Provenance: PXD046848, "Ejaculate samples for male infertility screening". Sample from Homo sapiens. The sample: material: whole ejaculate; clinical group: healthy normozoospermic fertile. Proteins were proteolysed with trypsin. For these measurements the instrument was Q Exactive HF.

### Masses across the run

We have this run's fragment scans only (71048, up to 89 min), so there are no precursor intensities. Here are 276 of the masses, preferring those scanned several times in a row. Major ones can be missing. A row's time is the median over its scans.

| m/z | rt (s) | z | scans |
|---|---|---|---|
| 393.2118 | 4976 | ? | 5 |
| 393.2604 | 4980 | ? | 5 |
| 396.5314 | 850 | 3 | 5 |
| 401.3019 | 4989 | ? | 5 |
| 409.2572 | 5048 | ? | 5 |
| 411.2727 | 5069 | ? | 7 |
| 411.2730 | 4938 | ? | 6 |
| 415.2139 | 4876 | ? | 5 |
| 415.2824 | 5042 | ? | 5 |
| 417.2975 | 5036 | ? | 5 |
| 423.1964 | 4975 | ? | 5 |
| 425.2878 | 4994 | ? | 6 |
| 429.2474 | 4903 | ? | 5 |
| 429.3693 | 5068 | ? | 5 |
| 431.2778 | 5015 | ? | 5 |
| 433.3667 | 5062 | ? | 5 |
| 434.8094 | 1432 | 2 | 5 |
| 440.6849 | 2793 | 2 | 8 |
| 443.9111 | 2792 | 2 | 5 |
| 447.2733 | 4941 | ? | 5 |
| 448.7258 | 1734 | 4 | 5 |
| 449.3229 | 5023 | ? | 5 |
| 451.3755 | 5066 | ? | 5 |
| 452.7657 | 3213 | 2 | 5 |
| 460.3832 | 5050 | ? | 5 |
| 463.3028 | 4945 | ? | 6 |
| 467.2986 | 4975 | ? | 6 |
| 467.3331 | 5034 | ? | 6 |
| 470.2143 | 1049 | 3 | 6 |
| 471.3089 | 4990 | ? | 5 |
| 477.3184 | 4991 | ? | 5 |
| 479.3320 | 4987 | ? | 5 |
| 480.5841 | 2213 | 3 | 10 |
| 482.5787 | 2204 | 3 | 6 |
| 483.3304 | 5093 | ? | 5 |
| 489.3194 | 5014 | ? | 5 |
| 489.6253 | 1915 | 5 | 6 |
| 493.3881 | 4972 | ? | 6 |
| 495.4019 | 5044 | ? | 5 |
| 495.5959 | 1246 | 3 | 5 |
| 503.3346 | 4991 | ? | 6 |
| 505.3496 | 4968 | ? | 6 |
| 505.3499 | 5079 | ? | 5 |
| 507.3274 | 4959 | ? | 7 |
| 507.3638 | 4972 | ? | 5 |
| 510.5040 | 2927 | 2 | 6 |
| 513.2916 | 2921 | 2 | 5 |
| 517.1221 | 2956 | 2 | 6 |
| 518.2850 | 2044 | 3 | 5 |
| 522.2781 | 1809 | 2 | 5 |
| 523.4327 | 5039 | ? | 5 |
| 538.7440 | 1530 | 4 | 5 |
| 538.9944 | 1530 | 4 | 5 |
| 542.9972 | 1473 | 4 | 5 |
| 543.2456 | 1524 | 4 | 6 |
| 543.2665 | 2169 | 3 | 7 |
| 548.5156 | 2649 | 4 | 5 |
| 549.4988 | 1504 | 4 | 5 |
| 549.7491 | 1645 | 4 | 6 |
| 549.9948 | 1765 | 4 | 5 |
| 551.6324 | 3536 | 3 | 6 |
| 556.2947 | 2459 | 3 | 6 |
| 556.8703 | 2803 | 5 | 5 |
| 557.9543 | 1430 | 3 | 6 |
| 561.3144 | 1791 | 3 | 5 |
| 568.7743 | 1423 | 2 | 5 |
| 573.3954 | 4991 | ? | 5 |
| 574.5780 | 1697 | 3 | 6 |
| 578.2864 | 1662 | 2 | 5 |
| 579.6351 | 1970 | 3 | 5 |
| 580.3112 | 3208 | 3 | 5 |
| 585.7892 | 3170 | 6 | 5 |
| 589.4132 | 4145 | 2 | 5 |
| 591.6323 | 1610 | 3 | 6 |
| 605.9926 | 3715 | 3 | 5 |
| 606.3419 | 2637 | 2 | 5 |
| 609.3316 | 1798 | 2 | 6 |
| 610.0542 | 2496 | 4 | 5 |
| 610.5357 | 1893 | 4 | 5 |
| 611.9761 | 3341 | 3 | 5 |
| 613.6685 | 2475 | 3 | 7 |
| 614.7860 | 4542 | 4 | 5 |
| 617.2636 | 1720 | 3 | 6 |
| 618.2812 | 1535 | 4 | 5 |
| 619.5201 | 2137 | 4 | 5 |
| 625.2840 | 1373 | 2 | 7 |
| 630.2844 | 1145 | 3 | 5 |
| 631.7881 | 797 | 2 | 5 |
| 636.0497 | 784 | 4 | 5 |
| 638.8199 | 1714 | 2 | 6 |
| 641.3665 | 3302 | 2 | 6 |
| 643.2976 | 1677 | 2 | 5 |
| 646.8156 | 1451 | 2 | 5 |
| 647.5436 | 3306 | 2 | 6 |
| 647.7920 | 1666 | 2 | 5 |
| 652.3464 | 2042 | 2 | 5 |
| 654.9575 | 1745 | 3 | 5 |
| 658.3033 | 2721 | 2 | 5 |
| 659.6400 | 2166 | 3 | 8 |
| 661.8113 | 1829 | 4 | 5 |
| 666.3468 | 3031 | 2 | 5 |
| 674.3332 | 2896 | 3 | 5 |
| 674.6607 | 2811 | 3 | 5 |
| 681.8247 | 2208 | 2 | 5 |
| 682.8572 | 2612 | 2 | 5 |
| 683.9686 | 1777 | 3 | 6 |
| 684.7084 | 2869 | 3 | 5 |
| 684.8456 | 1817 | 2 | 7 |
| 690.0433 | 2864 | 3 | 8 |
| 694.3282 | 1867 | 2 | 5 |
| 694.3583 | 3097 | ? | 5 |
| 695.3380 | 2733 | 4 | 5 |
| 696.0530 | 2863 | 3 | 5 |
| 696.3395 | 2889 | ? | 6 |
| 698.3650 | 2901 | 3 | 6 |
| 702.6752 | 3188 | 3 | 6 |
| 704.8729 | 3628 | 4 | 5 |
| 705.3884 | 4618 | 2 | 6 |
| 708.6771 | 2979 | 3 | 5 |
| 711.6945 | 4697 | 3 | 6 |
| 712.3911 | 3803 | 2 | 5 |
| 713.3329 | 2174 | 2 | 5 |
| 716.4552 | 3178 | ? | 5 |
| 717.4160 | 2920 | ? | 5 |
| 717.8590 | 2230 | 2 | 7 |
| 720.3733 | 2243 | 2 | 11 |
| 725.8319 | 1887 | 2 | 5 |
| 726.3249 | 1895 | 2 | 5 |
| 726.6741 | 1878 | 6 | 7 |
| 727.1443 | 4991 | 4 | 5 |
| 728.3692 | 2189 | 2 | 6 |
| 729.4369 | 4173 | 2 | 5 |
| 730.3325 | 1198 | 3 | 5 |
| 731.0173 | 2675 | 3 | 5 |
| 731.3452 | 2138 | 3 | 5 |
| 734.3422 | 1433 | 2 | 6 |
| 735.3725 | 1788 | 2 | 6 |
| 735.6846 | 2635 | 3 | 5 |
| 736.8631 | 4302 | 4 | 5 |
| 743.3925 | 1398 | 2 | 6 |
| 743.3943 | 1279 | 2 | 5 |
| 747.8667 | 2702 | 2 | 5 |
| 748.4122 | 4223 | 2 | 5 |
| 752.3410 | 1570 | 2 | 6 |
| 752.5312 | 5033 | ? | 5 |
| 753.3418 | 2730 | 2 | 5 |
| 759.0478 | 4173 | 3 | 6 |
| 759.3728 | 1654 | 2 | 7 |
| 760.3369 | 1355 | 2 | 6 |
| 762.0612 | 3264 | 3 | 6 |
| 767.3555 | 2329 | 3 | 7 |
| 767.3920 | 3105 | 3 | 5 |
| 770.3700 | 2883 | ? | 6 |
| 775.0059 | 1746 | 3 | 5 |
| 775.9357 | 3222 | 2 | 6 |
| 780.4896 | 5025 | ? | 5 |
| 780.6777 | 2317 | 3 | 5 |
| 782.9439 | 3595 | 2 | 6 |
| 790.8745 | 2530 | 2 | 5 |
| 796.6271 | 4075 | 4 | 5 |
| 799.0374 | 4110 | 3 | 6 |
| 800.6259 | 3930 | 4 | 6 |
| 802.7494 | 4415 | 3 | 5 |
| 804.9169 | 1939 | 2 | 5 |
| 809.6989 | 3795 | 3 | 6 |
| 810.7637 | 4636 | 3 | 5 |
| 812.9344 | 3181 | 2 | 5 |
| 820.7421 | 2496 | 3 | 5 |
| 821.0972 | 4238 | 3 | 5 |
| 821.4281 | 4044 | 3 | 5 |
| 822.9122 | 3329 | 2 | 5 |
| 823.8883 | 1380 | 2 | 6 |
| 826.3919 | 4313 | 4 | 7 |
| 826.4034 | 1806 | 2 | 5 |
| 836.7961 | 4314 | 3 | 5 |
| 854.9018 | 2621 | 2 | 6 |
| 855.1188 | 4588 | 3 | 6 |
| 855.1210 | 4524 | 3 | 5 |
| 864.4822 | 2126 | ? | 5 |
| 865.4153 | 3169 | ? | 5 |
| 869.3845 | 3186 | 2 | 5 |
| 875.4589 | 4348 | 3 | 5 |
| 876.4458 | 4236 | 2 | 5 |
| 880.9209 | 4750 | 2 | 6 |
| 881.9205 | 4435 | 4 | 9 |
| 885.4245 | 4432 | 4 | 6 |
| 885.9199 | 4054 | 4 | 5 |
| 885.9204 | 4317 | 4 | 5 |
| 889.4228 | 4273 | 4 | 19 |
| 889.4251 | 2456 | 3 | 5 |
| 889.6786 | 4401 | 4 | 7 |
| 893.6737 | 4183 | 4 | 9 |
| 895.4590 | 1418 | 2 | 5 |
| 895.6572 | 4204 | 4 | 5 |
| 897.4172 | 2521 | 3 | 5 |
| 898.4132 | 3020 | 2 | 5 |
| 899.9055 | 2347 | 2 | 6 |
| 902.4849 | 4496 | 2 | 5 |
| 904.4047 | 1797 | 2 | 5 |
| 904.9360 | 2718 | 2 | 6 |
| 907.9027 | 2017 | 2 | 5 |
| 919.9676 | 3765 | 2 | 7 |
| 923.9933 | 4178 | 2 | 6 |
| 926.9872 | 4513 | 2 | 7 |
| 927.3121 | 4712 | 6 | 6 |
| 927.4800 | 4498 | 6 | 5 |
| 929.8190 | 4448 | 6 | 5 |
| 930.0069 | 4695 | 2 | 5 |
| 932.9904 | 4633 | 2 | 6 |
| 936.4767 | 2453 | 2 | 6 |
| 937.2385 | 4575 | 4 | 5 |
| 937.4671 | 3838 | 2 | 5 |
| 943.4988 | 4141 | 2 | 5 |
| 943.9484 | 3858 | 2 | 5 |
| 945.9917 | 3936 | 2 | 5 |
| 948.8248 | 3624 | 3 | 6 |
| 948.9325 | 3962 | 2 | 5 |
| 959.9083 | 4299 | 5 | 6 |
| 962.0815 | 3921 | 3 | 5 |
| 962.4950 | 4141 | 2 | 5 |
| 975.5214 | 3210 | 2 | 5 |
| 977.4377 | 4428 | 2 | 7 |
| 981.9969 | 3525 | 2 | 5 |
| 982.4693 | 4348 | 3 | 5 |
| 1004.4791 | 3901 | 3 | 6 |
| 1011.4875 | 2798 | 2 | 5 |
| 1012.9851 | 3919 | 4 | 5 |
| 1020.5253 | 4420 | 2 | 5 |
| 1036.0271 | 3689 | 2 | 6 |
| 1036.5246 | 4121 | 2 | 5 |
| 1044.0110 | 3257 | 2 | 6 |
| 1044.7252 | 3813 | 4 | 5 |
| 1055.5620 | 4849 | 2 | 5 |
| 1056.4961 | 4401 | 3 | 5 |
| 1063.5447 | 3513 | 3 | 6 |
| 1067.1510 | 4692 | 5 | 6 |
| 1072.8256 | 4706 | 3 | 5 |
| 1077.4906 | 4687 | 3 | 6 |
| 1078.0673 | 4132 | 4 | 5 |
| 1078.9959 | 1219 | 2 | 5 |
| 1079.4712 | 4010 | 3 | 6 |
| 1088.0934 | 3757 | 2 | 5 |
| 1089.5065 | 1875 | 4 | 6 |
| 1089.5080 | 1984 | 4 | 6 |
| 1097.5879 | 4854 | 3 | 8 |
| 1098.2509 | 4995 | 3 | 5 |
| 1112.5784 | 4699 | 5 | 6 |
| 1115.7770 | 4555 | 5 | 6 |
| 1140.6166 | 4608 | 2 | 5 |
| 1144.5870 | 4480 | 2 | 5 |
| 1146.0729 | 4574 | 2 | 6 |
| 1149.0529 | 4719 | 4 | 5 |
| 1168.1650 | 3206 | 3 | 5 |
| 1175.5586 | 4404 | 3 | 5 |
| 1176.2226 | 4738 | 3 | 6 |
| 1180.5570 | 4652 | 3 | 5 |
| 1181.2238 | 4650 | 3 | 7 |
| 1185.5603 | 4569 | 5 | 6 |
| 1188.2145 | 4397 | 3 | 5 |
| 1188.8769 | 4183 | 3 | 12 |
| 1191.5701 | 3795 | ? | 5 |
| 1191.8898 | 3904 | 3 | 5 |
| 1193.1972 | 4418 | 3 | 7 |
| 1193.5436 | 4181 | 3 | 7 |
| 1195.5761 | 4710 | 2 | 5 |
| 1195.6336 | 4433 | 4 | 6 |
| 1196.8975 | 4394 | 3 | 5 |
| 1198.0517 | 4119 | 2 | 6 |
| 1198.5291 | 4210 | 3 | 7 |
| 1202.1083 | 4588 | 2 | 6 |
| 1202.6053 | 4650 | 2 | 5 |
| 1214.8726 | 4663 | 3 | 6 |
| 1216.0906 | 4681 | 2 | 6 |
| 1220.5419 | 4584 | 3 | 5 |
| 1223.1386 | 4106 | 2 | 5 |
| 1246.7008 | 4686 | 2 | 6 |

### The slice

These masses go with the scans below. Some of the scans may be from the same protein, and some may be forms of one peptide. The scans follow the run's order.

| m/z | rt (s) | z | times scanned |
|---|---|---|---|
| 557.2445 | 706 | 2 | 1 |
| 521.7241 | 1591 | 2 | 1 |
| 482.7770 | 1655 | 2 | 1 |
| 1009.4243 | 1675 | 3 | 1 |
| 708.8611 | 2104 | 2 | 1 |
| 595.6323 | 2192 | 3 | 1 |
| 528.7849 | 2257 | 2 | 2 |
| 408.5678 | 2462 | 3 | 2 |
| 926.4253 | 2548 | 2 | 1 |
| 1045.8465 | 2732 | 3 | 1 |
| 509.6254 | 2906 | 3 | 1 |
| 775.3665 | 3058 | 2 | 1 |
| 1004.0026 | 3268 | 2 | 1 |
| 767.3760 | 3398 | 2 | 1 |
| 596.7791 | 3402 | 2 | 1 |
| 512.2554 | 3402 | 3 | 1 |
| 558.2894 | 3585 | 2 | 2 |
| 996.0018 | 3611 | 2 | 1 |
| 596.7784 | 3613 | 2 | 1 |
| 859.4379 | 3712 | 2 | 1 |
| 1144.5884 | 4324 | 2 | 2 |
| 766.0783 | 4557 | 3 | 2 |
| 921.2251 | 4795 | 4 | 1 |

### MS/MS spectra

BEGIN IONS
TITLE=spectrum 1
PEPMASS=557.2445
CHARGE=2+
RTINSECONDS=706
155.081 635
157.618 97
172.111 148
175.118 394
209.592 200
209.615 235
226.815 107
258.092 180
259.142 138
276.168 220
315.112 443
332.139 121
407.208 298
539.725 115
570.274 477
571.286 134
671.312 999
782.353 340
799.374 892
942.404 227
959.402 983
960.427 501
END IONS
Candidate: GPC(+57.02)QTYMTR
Conf.: 99%
From: Kunitz-type protease inhibitor 3 (SPINT3, P49223)
Annotation: 175.118 y_1 +R; 276.168 y_2 +T; 407.208 y_3 +M; 570.274 y_4 +Y; 671.312 y_5 +T; 799.374 y_6 +Q; 959.402 y_7 +C(+57.02); 155.081 b_2 +GP; 315.112 b_3 +C(+57.02); 259.142 y_2-NH3; 782.353 y_6-NH3; 258.092 internal PC(+57.02)

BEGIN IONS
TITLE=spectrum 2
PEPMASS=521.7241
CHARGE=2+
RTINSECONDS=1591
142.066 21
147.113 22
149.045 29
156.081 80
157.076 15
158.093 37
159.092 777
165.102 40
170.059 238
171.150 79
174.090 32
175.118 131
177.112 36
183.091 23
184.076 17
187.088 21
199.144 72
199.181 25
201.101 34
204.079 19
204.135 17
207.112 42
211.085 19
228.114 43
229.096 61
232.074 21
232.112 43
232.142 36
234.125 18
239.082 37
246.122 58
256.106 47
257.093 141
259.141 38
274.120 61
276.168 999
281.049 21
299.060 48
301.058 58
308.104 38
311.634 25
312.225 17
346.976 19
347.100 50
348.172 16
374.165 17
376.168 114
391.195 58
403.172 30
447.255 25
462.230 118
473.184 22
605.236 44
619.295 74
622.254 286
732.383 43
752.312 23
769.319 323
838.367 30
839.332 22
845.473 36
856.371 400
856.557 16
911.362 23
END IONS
Candidate: WSFC(+57.02)ADTR
Conf.: 99%
From: Epididymal sperm-binding protein 1 (ELSPBP1, Q96BH3)
Annotation: 175.118 y_1 +R; 276.168 y_2 +T; 391.195 y_3 +D; 462.230 y_4 +A; 622.254 y_5 +C(+57.02); 311.634 y_5++; 769.319 y_6 +F; 856.371 y_7 +S; 274.120 b_2 +WS; 158.093 y_1-NH3; 259.141 y_2-NH3; 374.165 y_3-NH3; 605.236 y_5-NH3; 752.312 y_6-NH3; 376.168 y_6-H2O++; 838.367 y_7-H2O; 839.332 y_7-NH3; 256.106 b_2-H2O; 403.172 b_3-H2O; 246.122 a_2; 204.079 internal C(+57.02)A-CO; 232.074 internal C(+57.02)A; 308.104 internal FC(+57.02); 347.100 internal C(+57.02)AD; 159.092 Imm-W

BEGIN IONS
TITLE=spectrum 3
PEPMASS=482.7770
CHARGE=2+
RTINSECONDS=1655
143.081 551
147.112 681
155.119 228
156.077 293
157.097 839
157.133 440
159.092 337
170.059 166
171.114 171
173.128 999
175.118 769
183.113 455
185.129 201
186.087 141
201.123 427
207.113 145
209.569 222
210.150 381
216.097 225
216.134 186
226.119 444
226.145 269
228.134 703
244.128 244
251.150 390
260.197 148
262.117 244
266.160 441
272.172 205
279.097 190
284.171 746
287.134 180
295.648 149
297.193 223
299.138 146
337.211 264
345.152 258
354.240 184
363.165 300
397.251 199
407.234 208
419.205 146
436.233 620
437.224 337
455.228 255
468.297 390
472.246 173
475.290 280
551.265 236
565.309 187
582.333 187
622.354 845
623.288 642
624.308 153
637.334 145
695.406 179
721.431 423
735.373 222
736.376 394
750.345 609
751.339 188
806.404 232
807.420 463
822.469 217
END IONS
Candidate: AATVFNTLK
Conf.: 99%
From: Sperm equatorial segment protein 1 (SPESP1, Q6UW49)
Annotation: 147.112 y_1 +K; 260.197 y_2 +L; 475.290 y_4 +NT; 622.354 y_5 +F; 721.431 y_6 +V; 822.469 y_7 +T; 143.081 b_2 +AA; 244.128 b_3 +T; 226.119 b_3-H2O; 216.134 a_3

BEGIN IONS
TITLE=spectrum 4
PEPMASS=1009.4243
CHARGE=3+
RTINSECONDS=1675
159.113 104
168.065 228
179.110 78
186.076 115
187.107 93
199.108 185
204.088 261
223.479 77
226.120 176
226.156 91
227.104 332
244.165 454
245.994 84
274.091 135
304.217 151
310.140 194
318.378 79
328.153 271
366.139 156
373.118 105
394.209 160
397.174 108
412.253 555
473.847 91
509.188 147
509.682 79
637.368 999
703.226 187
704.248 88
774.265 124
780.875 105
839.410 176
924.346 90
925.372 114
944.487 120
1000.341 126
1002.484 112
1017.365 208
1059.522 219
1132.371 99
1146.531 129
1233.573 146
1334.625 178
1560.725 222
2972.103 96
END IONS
Candidate: SVPC(+57.02)DSNEANEMMPETSSGYSDPQPAPK isolated at M+1
Conf.: 80%
From: Sperm protein associated with the nucleus on the X chromosome C (SPANXC, Q9NY87) (or a close relative), if the peptide is right
Annotation: 244.165 y_2 +PK; 412.253 y_4 +PA; 637.368 y_6 +PQ; 839.410 y_8 +SD; 1002.484 y_9 +Y; 1059.522 y_10 +G; 1146.531 y_11 +S; 1233.573 y_12 +S; 1334.625 y_13 +T; 1560.725 y_15 +PE; 780.875 y_15++; 187.107 b_2 +SV; 226.156 y_2-H2O; 159.113 a_2; 199.108 internal PE-CO; 226.120 internal PQ; 227.104 internal PE; 310.140 internal PET-H2O; 328.153 internal PET; 373.118 internal PC(+57.02)D; 394.209 internal PQPA

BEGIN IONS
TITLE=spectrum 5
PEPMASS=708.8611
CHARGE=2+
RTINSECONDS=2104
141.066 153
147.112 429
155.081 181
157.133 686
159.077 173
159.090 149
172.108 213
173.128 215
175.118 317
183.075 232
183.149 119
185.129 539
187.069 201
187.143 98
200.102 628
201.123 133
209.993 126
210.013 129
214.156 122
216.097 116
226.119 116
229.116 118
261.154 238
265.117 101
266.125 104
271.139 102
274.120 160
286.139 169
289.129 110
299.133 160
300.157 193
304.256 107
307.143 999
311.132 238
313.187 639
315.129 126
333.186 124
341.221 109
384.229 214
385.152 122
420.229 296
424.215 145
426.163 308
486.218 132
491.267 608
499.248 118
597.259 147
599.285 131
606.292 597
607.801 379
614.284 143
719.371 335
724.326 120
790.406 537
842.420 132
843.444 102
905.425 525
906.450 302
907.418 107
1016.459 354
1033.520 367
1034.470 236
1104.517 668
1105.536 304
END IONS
Candidate: LAQAQDALDALC(+57.02)K
Conf.: 99%
From: Tektin-2 (TEKT2, Q9UIF3)
Annotation: 147.112 y_1 +K; 307.143 y_2 +C(+57.02); 420.229 y_3 +L; 491.267 y_4 +A; 606.292 y_5 +D; 719.371 y_6 +L; 790.406 y_7 +A; 905.425 y_8 +D; 1104.517 y_10 +AQ; 185.129 b_2 +LA; 313.187 b_3 +Q; 384.229 b_4 +A; 1016.459 y_9-NH3; 607.801 y_11-H2O++; 157.133 a_2; 172.108 internal AQ-CO; 200.102 internal AQ; 271.139 internal AQA; 274.120 internal LC(+57.02); 300.157 internal DAL; 315.129 internal AQD

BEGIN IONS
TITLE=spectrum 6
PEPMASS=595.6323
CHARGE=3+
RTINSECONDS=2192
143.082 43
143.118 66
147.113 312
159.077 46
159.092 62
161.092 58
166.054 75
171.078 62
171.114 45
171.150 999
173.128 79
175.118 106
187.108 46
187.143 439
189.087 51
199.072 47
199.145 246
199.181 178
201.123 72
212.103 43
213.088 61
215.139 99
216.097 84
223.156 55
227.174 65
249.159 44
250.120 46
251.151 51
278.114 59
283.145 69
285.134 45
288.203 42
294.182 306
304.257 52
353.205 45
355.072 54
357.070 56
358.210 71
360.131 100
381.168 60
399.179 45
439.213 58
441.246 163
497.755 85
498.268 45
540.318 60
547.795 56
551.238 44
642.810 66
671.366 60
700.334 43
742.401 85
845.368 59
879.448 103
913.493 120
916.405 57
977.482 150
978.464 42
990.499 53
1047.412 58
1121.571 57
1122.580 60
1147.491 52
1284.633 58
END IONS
Candidate: VVSTNYNQHAMVFFK
Conf.: 99%
From: Neutrophil gelatinase-associated lipocalin (LCN2, P80188)
Annotation: 147.113 y_1 +K; 294.182 y_2 +F; 441.246 y_3 +F; 540.318 y_4 +V; 671.366 y_5 +M; 742.401 y_6 +A; 879.448 y_7 +H; 1121.571 y_9 +NQ; 1284.633 y_10 +Y; 642.810 y_10++; 199.145 b_2 +VV; 990.499 y_8-NH3; 171.150 a_2; 161.092 internal ST-CO; 171.078 internal ST-H2O; 187.108 internal VS; 189.087 internal ST; 216.097 internal TN; 250.120 internal NY-CO; 278.114 internal NY; 439.213 internal HAMV; 1122.580 y_9 13C

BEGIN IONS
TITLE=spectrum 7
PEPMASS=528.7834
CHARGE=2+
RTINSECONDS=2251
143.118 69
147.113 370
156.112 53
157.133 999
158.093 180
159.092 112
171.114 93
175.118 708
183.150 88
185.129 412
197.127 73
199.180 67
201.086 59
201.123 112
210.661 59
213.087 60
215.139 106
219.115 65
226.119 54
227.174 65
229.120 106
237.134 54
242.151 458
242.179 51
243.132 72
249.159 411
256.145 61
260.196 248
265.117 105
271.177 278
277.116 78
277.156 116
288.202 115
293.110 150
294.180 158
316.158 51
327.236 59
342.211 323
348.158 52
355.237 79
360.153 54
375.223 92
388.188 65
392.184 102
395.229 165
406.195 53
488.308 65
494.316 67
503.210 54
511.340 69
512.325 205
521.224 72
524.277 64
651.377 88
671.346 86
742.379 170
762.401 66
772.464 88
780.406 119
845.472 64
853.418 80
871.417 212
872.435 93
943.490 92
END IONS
Candidate: LYEYLDIK
Conf.: 99%
From: Sperm equatorial segment protein 1 (SPESP1, Q6UW49)
Annotation: 147.113 y_1 +K; 260.196 y_2 +I; 375.223 y_3 +D; 488.308 y_4 +L; 651.377 y_5 +Y; 780.406 y_6 +E; 943.490 y_7 +Y; 277.156 b_2 +LY; 406.195 b_3 +E; 762.401 y_6-H2O; 388.188 b_3-H2O; 249.159 a_2

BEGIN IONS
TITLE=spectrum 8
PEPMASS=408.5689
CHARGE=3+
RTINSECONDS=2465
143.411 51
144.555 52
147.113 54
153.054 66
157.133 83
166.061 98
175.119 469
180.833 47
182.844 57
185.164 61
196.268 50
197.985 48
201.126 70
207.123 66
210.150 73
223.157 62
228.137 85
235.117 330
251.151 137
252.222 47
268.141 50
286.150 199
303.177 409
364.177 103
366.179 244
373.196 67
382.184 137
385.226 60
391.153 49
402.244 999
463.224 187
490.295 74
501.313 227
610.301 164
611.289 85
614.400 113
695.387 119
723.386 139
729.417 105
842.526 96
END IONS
Candidate: FPHIDLVVQR
Conf.: 99%
From: Protein Niban 1 (NIBAN1, Q9BZQ8)
Annotation: 175.119 y_1 +R; 303.177 y_2 +Q; 402.244 y_3 +V; 501.313 y_4 +V; 614.400 y_5 +L; 729.417 y_6 +D; 842.526 y_7 +I; 490.295 y_8++ +H; 382.184 b_3 +FPH; 610.301 b_5 +ID; 723.386 b_6 +L; 286.150 y_2-NH3; 385.226 y_3-NH3; 364.177 b_3-H2O; 695.387 a_6; 207.123 internal PH-CO; 223.157 internal HI-CO; 235.117 internal PH; 251.151 internal HI; 366.179 internal HID

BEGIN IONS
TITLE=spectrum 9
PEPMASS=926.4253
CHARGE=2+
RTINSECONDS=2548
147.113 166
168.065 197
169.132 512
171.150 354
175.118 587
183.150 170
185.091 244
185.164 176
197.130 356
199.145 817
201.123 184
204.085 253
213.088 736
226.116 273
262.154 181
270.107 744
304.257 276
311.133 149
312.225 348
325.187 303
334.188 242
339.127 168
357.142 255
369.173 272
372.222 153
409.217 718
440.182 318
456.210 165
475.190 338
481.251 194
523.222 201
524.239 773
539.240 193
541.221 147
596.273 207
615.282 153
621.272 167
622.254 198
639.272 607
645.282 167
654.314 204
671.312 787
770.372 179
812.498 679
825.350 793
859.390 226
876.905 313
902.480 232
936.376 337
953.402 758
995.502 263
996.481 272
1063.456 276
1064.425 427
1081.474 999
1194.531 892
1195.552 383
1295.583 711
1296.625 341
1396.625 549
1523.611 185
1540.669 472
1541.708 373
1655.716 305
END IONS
Candidate: VPDGSTTLQQWDDFSR
Conf.: 99%
From: Tektin-2 (TEKT2, Q9UIF3)
Annotation: 175.118 y_1 +R; 262.154 y_2 +S; 409.217 y_3 +F; 524.239 y_4 +D; 639.272 y_5 +D; 825.350 y_6 +W; 953.402 y_7 +Q; 1081.474 y_8 +Q; 1194.531 y_9 +L; 1295.583 y_10 +T; 1396.625 y_11 +T; 1540.669 y_13 +GS; 1655.716 y_14 +D; 876.905 y_15++ +P; 197.130 b_2 +VP; 369.173 b_4 +DG; 456.210 b_5 +S; 621.272 y_5-H2O; 622.254 y_5-NH3; 936.376 y_7-NH3; 1063.456 y_8-H2O; 1064.425 y_8-NH3; 539.240 b_6-H2O; 1195.552 b_11-H2O; 169.132 a_2; 185.091 internal PD-CO; 213.088 internal PD; 270.107 internal PDG

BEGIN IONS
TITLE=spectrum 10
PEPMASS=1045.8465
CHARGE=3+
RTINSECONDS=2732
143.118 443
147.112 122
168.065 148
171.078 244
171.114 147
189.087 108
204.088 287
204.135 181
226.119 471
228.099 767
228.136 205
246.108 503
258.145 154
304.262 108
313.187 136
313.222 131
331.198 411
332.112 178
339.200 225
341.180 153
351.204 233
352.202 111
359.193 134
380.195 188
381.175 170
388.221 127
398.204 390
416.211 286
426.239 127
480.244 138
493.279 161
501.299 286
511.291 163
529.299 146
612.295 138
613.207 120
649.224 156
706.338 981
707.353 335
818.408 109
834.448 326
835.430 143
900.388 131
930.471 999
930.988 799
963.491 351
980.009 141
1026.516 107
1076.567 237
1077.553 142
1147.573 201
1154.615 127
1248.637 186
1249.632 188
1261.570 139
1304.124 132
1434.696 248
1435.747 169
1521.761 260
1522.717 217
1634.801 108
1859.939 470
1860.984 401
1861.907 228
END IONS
Candidate: STGIGISTESEDVPQLSGETAIEKPEEFGK
Conf.: 99%
From: Sperm equatorial segment protein 1 (SPESP1, Q6UW49)
Annotation: 147.112 y_1 +K; 204.135 y_2 +G; 351.204 y_3 +F; 480.244 y_4 +E; 706.338 y_6 +PE; 834.448 y_7 +K; 963.491 y_8 +E; 1076.567 y_9 +I; 1248.637 y_11 +TA; 1434.696 y_13 +GE; 1521.761 y_14 +S; 1634.801 y_15 +L; 1859.939 y_17 +PQ; 930.471 y_17++; 980.009 y_18++ +V; 1304.124 y_24++; 189.087 b_2 +ST; 246.108 b_3 +G; 359.193 b_4 +I; 416.211 b_5 +G; 529.299 b_6 +I; 171.078 b_2-H2O; 228.099 b_3-H2O; 341.180 b_4-H2O; 398.204 b_5-H2O; 511.291 b_6-H2O; 331.198 a_4; 388.221 a_5; 143.118 internal GI-CO; 171.114 internal GI; 226.119 internal PQ; 228.136 internal GIG; 258.145 internal EK; 332.112 internal SED; 339.200 internal PQL; 612.295 internal PQLSGE; 1249.632 y_11 13C

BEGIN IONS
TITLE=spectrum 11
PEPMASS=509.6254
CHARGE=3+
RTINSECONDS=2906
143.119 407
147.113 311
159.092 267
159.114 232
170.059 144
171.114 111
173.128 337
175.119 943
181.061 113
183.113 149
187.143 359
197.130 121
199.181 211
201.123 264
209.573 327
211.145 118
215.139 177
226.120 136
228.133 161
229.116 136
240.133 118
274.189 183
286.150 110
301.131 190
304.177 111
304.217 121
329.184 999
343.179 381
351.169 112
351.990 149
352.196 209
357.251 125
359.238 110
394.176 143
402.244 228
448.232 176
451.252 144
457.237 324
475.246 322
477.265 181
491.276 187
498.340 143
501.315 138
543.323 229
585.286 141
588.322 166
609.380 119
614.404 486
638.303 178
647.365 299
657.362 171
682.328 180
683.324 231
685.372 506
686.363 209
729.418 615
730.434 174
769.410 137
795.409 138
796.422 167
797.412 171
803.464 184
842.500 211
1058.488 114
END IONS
Compared with scan 8, the neutral mass is about 303.17 Da heavier. Shared peaks include scan 8's y_1, y_3, y_4, y_5 and y_6.
Candidate: FRFPHIDLVVQR
Conf.: 99%
From: Protein Niban 1 (NIBAN1, Q9BZQ8)
Annotation: 175.119 y_1 +R; 402.244 y_3 +VQ; 501.315 y_4 +V; 614.404 y_5 +L; 729.418 y_6 +D; 842.500 y_7 +I; 304.177 b_2 +FR; 451.252 b_3 +F; 343.179 b_5++ +PH; 457.237 b_7++ +ID; 286.150 y_2-NH3; 448.232 b_7-H2O++

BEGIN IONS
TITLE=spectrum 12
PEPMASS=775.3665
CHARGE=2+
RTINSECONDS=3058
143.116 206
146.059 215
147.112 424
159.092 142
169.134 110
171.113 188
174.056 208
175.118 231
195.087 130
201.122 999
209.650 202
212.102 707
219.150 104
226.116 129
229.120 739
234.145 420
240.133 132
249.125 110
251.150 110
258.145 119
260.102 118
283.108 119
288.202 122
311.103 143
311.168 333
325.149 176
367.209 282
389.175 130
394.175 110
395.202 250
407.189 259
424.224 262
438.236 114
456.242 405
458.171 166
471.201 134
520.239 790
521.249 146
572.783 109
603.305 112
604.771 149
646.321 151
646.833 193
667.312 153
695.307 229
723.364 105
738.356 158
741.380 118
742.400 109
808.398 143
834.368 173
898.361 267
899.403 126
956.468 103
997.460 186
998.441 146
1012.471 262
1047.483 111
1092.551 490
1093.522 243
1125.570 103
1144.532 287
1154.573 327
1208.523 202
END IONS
Candidate: DLLPNVC(+57.02)AFPM(+15.99)EK
Conf.: 85%
Alternatives: DLLPNVC(+57.02)AFP(+15.99)MEK - 5%
Positional isomers that this scan does not fully resolve.
From: Kunitz-type protease inhibitor 3 (SPINT3, P49223)
Annotation (top candidate): 147.112 y_1 +K; 520.239 y_4 +PM(+15.99)E; 667.312 y_5 +F; 738.356 y_6 +A; 997.460 y_8 +VC(+57.02); 1208.523 y_10 +PN; 604.771 y_10++; 229.120 b_2 +DL; 258.145 y_2-H2O; 456.242 y_4-CH4SO; 201.122 a_2; 311.168 internal PNV; 471.201 internal PNVC(+57.02)

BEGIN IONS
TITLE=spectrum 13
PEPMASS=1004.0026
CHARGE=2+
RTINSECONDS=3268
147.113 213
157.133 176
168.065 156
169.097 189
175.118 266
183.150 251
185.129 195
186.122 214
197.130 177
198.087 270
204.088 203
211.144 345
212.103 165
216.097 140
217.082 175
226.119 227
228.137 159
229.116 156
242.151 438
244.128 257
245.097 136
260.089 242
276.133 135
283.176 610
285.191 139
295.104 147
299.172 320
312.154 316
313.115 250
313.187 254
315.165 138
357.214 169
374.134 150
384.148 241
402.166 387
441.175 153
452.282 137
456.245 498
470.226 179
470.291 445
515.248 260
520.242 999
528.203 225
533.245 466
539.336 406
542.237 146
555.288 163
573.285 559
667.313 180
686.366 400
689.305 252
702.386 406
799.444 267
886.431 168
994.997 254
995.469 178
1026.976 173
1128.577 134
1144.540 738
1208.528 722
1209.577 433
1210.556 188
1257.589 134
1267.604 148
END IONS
Relative to scan 12, the neutral mass is about 457.27 Da heavier. Recurring here: scan 12's y_1, y_4, y_5 and y_10.
Candidate: DTIKDLLPNVC(+57.02)AFPM(+15.99)EK
Conf.: 90%
From: Kunitz-type protease inhibitor 3 (SPINT3, P49223)
Annotation: 147.113 y_1 +K; 520.242 y_4 +PM(+15.99)E; 667.313 y_5 +F; 1208.528 y_10; 217.082 b_2 +DT; 573.285 b_5 +IKD; 686.366 b_6 +L; 799.444 b_7 +L; 456.245 y_4-CH4SO; 1144.540 y_10-CH4SO; 312.154 b_3-H2O; 555.288 b_5-H2O; 994.997 p-H2O++; 995.469 p-NH3++; 357.214 internal IKD; 374.134 internal PM(+15.99)E; 542.237 internal PNVC(+57.02)A; 689.305 internal PNVC(+57.02)AF

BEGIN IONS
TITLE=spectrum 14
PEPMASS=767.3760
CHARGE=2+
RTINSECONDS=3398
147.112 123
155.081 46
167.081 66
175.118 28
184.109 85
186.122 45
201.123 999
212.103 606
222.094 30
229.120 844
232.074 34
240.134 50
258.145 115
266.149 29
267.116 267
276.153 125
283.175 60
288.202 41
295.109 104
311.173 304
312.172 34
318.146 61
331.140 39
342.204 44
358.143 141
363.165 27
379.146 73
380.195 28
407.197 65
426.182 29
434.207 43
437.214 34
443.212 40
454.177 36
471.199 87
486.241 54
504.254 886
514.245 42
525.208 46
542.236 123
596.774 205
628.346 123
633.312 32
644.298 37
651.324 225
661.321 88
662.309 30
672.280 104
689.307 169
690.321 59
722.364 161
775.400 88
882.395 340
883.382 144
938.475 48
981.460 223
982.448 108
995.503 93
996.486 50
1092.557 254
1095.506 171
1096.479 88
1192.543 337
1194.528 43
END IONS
Relative to scan 12, the neutral mass is about 15.98 Da lighter. Recurring here: that scan's b_2 and y_1. Moved by the same mass: scan 12's y_4 to 504.254, y_5 to 651.324, y_6 to 722.364, y_8 to 981.460, y_10 to 1192.543.
Candidate: DLLPNVC(+57.02)AFPMEK
Conf.: 99%
From: Kunitz-type protease inhibitor 3 (SPINT3, P49223)
Annotation: 147.112 y_1 +K; 276.153 y_2 +E; 407.197 y_3 +M; 504.254 y_4 +P; 651.324 y_5 +F; 722.364 y_6 +A; 882.395 y_7 +C(+57.02); 981.460 y_8 +V; 1095.506 y_9 +N; 1192.543 y_10 +P; 596.774 y_10++; 229.120 b_2 +DL; 342.204 b_3 +L; 258.145 y_2-H2O; 486.241 y_4-H2O; 633.312 y_5-H2O; 201.123 a_2; 184.109 internal PN-CO; 212.103 internal PN; 311.173 internal PNV; 358.143 internal PME; 379.146 internal C(+57.02)AF; 689.307 internal PNVC(+57.02)AF
Probable second peptide in the scan: MYFPGYFPNELR (2+, m/z 767.36): 288.202 y_2; 628.346 y_5; 938.475 y_7; 995.503 y_8; 1092.557 y_9

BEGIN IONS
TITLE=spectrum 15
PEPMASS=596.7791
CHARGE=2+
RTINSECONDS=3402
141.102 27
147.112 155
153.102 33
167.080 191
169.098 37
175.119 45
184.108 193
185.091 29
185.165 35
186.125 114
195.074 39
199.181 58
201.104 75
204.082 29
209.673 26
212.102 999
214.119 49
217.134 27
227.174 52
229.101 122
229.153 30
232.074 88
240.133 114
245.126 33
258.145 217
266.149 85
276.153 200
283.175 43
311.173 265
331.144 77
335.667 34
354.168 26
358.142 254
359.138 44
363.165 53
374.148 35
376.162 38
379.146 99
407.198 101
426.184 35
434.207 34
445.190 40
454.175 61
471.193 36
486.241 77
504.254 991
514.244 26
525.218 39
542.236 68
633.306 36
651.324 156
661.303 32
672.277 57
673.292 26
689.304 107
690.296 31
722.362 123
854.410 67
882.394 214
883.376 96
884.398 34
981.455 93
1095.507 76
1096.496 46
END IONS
Relative to scan 14, this peptide measures about 341.19 Da lighter. Shared peaks include that scan's y_2, y_3, y_4, y_5, y_6, y_7, y_8 and y_9.
Candidate: PNVC(+57.02)AFPMEK
Conf.: 99%
From: Kunitz-type protease inhibitor 3 (SPINT3, P49223)
Annotation: 147.112 y_1 +K; 276.153 y_2 +E; 407.198 y_3 +M; 504.254 y_4 +P; 651.324 y_5 +F; 722.362 y_6 +A; 882.394 y_7 +C(+57.02); 981.455 y_8 +V; 1095.507 y_9 +N; 212.102 b_2 +PN; 311.173 b_3 +V; 542.236 b_5 +C(+57.02)A; 689.304 b_6 +F; 258.145 y_2-H2O; 486.241 y_4-H2O; 633.306 y_5-H2O; 195.074 b_2-NH3; 454.175 b_4-NH3; 525.218 b_5-NH3; 672.277 b_6-NH3; 184.108 a_2; 283.175 a_3; 514.244 a_5; 186.125 internal NV-CO; 204.082 internal C(+57.02)A-CO; 214.119 internal NV; 229.101 internal PM; 232.074 internal C(+57.02)A; 331.144 internal VC(+57.02)A; 358.142 internal PME; 374.148 internal NVC(+57.02); 379.146 internal C(+57.02)AF; 445.190 internal NVC(+57.02)A

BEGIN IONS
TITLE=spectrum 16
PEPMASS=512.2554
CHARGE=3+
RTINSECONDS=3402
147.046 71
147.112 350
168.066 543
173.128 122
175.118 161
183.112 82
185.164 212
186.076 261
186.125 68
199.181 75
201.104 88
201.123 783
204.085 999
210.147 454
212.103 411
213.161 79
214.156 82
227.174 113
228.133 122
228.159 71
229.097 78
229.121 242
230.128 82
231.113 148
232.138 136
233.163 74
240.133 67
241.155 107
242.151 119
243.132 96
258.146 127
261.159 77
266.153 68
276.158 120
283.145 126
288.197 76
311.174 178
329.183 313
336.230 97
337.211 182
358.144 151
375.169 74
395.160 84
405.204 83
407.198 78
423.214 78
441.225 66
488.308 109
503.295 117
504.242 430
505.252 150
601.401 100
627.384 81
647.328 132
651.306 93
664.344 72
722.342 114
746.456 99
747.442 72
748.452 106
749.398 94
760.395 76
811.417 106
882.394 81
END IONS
Candidate: DLLPNVC(+57.02)AFPMEK isolated at M+1
Conf.: 98%
From: Kunitz-type protease inhibitor 3 (SPINT3, P49223)
Annotation: 147.112 y_1 +K; 276.158 y_2 +E; 407.198 y_3 +M; 504.242 y_4 +P; 651.306 y_5 +F; 722.342 y_6 +A; 882.394 y_7 +C(+57.02); 229.121 b_2 +DL; 258.146 y_2-H2O; 201.123 a_2; 311.174 internal PNV; 358.144 internal PME

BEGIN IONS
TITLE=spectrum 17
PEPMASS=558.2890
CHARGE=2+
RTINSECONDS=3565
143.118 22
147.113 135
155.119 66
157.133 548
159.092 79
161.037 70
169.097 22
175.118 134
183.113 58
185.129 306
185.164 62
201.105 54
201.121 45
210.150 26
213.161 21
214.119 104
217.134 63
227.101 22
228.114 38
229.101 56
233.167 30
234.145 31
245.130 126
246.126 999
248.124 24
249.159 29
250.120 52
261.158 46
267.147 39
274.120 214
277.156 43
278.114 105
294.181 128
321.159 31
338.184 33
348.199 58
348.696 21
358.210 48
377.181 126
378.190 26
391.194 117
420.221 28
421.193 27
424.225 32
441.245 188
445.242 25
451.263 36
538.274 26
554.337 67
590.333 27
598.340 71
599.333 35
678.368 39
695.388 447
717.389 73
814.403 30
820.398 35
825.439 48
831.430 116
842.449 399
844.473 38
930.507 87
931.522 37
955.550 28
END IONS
Candidate: C(+57.02)IFPFIYR
Conf.: 99%
From: Epididymal sperm-binding protein 1 (ELSPBP1, Q96BH3)
Annotation: 175.118 y_1 +R; 338.184 y_2 +Y; 451.263 y_3 +I; 598.340 y_4 +F; 695.388 y_5 +P; 348.199 y_5++; 842.449 y_6 +F; 955.550 y_7 +I; 274.120 b_2 +C(+57.02)I; 421.193 b_3 +F; 321.159 y_2-NH3; 678.368 y_5-NH3; 825.439 y_6-NH3; 246.126 a_2; 217.134 internal FP-CO; 233.167 internal IF-CO; 245.130 internal FP; 249.159 internal IY-CO; 261.158 internal IF; 277.156 internal IY; 424.225 internal FIY

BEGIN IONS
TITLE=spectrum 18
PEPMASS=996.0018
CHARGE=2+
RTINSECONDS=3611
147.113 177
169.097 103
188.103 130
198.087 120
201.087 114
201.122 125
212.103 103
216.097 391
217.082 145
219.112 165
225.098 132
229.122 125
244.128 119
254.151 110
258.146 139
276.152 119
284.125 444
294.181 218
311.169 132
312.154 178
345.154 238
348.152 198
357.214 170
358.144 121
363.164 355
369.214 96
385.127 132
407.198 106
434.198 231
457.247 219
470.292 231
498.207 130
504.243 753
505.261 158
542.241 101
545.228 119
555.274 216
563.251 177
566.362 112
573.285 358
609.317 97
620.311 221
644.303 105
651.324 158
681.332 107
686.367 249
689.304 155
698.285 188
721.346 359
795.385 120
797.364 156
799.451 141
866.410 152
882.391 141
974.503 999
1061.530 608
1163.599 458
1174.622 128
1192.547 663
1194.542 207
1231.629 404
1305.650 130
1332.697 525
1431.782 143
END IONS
Relative to scan 13, the neutral mass is about 16.00 Da lighter. The peaks in common include that scan's b_2, b_5, b_6, b_7 and y_1. Moved by the same mass: scan 13's y_4 to 504.243, y_5 to 651.324, y_10 to 1192.547.
Candidate: DTIKDLLPNVC(+57.02)AFPMEK
Conf.: 99%
From: Kunitz-type protease inhibitor 3 (SPINT3, P49223)
Annotation: 147.113 y_1 +K; 276.152 y_2 +E; 407.198 y_3 +M; 504.243 y_4 +P; 651.324 y_5 +F; 882.391 y_7 +C(+57.02)A; 1192.547 y_10 +PNV; 1305.650 y_11 +L; 217.082 b_2 +DT; 573.285 b_5 +IKD; 686.367 b_6 +L; 799.451 b_7 +L; 258.146 y_2-H2O; 644.303 y_11-H2O++; 312.154 b_3-H2O; 555.274 b_5-H2O; 311.169 internal PNV; 357.214 internal IKD; 358.144 internal PME; 542.241 internal PNVC(+57.02)A; 689.304 internal PNVC(+57.02)AF

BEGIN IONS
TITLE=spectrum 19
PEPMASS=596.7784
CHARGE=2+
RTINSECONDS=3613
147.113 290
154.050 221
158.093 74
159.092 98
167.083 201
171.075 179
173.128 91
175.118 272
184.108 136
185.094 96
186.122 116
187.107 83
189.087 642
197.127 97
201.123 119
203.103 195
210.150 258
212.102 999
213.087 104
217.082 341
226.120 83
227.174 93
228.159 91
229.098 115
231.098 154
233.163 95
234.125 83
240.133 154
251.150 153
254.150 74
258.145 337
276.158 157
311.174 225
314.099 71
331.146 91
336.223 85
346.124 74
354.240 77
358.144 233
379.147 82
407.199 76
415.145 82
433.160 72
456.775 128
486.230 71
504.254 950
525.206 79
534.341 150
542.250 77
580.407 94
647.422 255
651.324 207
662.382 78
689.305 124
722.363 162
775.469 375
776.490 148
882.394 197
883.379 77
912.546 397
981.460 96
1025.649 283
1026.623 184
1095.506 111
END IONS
The same precursor as scan 15, but 4 min later. Shared peaks include scan 15's y_2, y_3, y_4, y_5, y_6, y_7, y_8 and y_9.
Candidate: PNVC(+57.02)AFPMEK
Conf.: 99%
From: Kunitz-type protease inhibitor 3 (SPINT3, P49223)
Annotation: 147.113 y_1 +K; 276.158 y_2 +E; 407.199 y_3 +M; 504.254 y_4 +P; 651.324 y_5 +F; 722.363 y_6 +A; 882.394 y_7 +C(+57.02); 981.460 y_8 +V; 1095.506 y_9 +N; 212.102 b_2 +PN; 311.174 b_3 +V; 542.250 b_5 +C(+57.02)A; 689.305 b_6 +F; 258.145 y_2-H2O; 184.108 a_2; 331.146 internal VC(+57.02)A; 358.144 internal PME; 379.147 internal C(+57.02)AF

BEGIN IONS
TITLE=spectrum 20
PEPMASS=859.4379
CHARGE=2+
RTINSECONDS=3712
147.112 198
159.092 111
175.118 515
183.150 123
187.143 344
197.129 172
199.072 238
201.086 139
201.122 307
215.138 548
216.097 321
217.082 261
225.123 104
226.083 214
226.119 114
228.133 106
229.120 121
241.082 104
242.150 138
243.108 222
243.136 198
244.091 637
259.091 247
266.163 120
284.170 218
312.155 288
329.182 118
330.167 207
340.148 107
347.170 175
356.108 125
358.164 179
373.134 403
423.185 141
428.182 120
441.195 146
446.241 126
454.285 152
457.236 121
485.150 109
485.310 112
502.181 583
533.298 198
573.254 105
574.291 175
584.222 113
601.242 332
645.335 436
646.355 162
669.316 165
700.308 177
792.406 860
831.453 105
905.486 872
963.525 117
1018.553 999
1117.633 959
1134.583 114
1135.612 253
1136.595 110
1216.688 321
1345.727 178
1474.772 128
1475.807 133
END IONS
Candidate: NEEEVVILFAQVGDR
Conf.: 99%
From: Complement C1q tumor necrosis factor-related protein 1 (C1QTNF1, Q9BXJ1)
Annotation: 175.118 y_1 +R; 347.170 y_3 +GD; 446.241 y_4 +V; 574.291 y_5 +Q; 645.335 y_6 +A; 792.406 y_7 +F; 905.486 y_8 +L; 1018.553 y_9 +I; 1117.633 y_10 +V; 1216.688 y_11 +V; 1345.727 y_12 +E; 1474.772 y_13 +E; 244.091 b_2 +NE; 373.134 b_3 +E; 502.181 b_4 +E; 601.242 b_5 +V; 700.308 b_6 +V; 226.083 b_2-H2O; 356.108 b_3-NH3; 485.150 b_4-NH3; 584.222 b_5-NH3; 216.097 a_2; 228.133 internal QV; 241.082 internal EE-H2O; 259.091 internal EE

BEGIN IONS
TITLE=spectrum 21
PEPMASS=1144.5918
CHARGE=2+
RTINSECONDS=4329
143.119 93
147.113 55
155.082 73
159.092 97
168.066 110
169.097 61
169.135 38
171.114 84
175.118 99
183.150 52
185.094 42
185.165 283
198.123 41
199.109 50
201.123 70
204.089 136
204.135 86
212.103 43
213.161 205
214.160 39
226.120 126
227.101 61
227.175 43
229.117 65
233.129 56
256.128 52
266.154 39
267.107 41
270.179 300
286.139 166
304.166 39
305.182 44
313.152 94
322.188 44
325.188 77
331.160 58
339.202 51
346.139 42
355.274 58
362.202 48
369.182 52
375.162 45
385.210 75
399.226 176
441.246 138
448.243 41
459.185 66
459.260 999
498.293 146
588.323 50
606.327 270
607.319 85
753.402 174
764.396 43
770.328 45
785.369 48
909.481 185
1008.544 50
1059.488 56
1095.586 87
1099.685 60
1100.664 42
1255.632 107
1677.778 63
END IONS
Candidate: VIGIDLGTTYC(+57.02)SVGVFFPGTGK
Conf.: 99%
From: Heat shock 70 kDa protein 13 (HSPA13, P48723)
Annotation: 147.113 y_1 +K; 204.135 y_2 +G; 305.182 y_3 +T; 362.202 y_4 +G; 459.260 y_5 +P; 606.327 y_6 +F; 753.402 y_7 +F; 909.481 y_9 +GV; 1008.544 y_10 +V; 1095.586 y_11 +S; 1255.632 y_12 +C(+57.02); 1677.778 y_16; 213.161 b_2 +VI; 270.179 b_3 +G; 498.293 b_5 +ID; 441.246 y_5-H2O; 588.323 y_6-H2O; 185.165 a_2; 143.119 internal IG-CO; 155.082 internal PG; 171.114 internal IG; 201.123 internal ID-CO; 229.117 internal ID; 256.128 internal PGT; 286.139 internal GID; 304.166 internal GVF; 313.152 internal PGTG; 399.226 internal IGID

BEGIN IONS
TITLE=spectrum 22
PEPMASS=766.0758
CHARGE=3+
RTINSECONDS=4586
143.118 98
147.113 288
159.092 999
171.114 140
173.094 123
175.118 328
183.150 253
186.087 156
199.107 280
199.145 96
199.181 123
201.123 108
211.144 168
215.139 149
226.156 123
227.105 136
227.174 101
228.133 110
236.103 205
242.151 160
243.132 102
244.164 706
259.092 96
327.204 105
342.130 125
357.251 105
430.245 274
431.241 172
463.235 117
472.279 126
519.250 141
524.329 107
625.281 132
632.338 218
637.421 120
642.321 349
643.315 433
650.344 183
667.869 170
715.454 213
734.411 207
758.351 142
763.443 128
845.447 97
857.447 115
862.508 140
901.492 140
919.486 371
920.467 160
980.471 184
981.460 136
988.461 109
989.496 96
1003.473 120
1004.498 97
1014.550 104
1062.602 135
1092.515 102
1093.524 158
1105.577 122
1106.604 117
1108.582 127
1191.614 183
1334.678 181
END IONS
Candidate: KFVVQLFAEEWGQYVDLPK
Conf.: 99%
From: Isochorismatase domain-containing protein 1 (ISOC1, Q96CN7)
Annotation: 147.113 y_1 +K; 244.164 y_2 +P; 357.251 y_3 +L; 472.279 y_4 +D; 734.411 y_6 +YV; 919.486 y_8 +GQ; 1105.577 y_9 +W; 715.454 b_6; 862.508 b_7 +F; 1062.602 b_9 +AE; 226.156 y_2-H2O; 228.133 y_4-NH3++; 845.447 y_7-NH3; 901.492 y_8-H2O; 327.204 internal VVQ; 159.092 Imm-W

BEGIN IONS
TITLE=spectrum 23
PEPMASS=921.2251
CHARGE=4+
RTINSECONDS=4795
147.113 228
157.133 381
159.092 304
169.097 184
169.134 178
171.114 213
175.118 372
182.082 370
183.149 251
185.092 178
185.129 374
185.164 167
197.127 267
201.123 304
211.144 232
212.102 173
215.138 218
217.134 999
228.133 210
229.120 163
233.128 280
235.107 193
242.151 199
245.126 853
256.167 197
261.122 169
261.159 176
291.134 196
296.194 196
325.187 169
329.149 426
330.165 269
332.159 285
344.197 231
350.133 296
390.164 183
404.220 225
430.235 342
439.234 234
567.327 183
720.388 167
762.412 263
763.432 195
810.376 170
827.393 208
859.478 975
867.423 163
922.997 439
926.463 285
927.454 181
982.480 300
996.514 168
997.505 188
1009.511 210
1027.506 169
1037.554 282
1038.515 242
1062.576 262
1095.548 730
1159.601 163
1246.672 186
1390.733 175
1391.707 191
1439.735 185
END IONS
Candidate: AIAANEADAVTLDAGLVYDAYLAPNNLKPVVAEFY
Conf.: 60%
From: Serotransferrin (TF, P02787), if the peptide is right
Annotation: 182.082 y_1 +Y; 329.149 y_2 +F; 1390.733 y_12; 185.129 b_2 +AI; 256.167 b_3 +A; 827.393 b_9; 926.463 b_10 +V; 1027.506 b_11 +T; 157.133 a_2

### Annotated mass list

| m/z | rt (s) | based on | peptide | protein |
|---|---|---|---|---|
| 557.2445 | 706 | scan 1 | GPC(+57.02)QTYMTR | SPINT3 |
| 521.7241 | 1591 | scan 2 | WSFC(+57.02)ADTR | ELSPBP1 |
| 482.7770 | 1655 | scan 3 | AATVFNTLK | SPESP1 |
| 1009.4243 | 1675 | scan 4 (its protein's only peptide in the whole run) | SVPC(+57.02)DSNEANEMMPETSSGYSDPQPAPK isolated at M+1 (uncertain) | SPANXC (or a close relative), if the peptide is right (rests on one peptide) |
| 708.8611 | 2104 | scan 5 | LAQAQDALDALC(+57.02)K | TEKT2 |
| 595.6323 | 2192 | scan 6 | VVSTNYNQHAMVFFK | LCN2 |
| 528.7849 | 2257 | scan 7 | LYEYLDIK | SPESP1 |
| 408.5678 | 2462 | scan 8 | FPHIDLVVQR | NIBAN1 |
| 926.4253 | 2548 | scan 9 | VPDGSTTLQQWDDFSR | TEKT2 |
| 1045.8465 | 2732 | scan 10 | STGIGISTESEDVPQLSGETAIEKPEEFGK | SPESP1 |
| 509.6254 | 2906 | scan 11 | FRFPHIDLVVQR | NIBAN1 |
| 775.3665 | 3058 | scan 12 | DLLPNVC(+57.02)AFPM(+15.99)EK (site uncertain) | SPINT3 |
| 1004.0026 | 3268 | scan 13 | DTIKDLLPNVC(+57.02)AFPM(+15.99)EK | SPINT3 |
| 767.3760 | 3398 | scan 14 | DLLPNVC(+57.02)AFPMEK | SPINT3 |
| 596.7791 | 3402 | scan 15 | PNVC(+57.02)AFPMEK | SPINT3 |
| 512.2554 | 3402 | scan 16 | DLLPNVC(+57.02)AFPMEK isolated at M+1 | SPINT3 |
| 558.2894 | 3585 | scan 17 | C(+57.02)IFPFIYR | ELSPBP1 |
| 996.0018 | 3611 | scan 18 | DTIKDLLPNVC(+57.02)AFPMEK | SPINT3 |
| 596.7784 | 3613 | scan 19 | PNVC(+57.02)AFPMEK | SPINT3 |
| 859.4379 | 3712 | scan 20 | NEEEVVILFAQVGDR | C1QTNF1 |
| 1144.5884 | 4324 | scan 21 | VIGIDLGTTYC(+57.02)SVGVFFPGTGK | HSPA13 |
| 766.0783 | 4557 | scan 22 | KFVVQLFAEEWGQYVDLPK | ISOC1 |
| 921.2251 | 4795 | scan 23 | AIAANEADAVTLDAGLVYDAYLAPNNLKPVVAEFY (uncertain) | TF, if the peptide is right |

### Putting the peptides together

- Scans 1, 12, 13, 14, 15, 16, 18 and 19: 4 peptides of Kunitz-type protease inhibitor 3 (SPINT3, P49223). These scans cover residues 26-51 of its 89 residues.
- Scans 2 and 17: 2 peptides of Epididymal sperm-binding protein 1 (ELSPBP1, Q96BH3). These scans cover residues 74-81 and 165-172 of its 223 residues.
- Scans 3, 7 and 10: 3 peptides of Sperm equatorial segment protein 1 (SPESP1, Q6UW49). These scans cover residues 187-216, 310-317 and 327-335 of its 350 residues.
- Scans 5 and 9: 2 peptides of Tektin-2 (TEKT2, Q9UIF3). These scans cover residues 208-223 and 356-368 of its 430 residues.
- Scans 8 and 11: 2 peptides of Protein Niban 1 (NIBAN1, Q9BZQ8). These scans cover residues 427-438 of its 928 residues.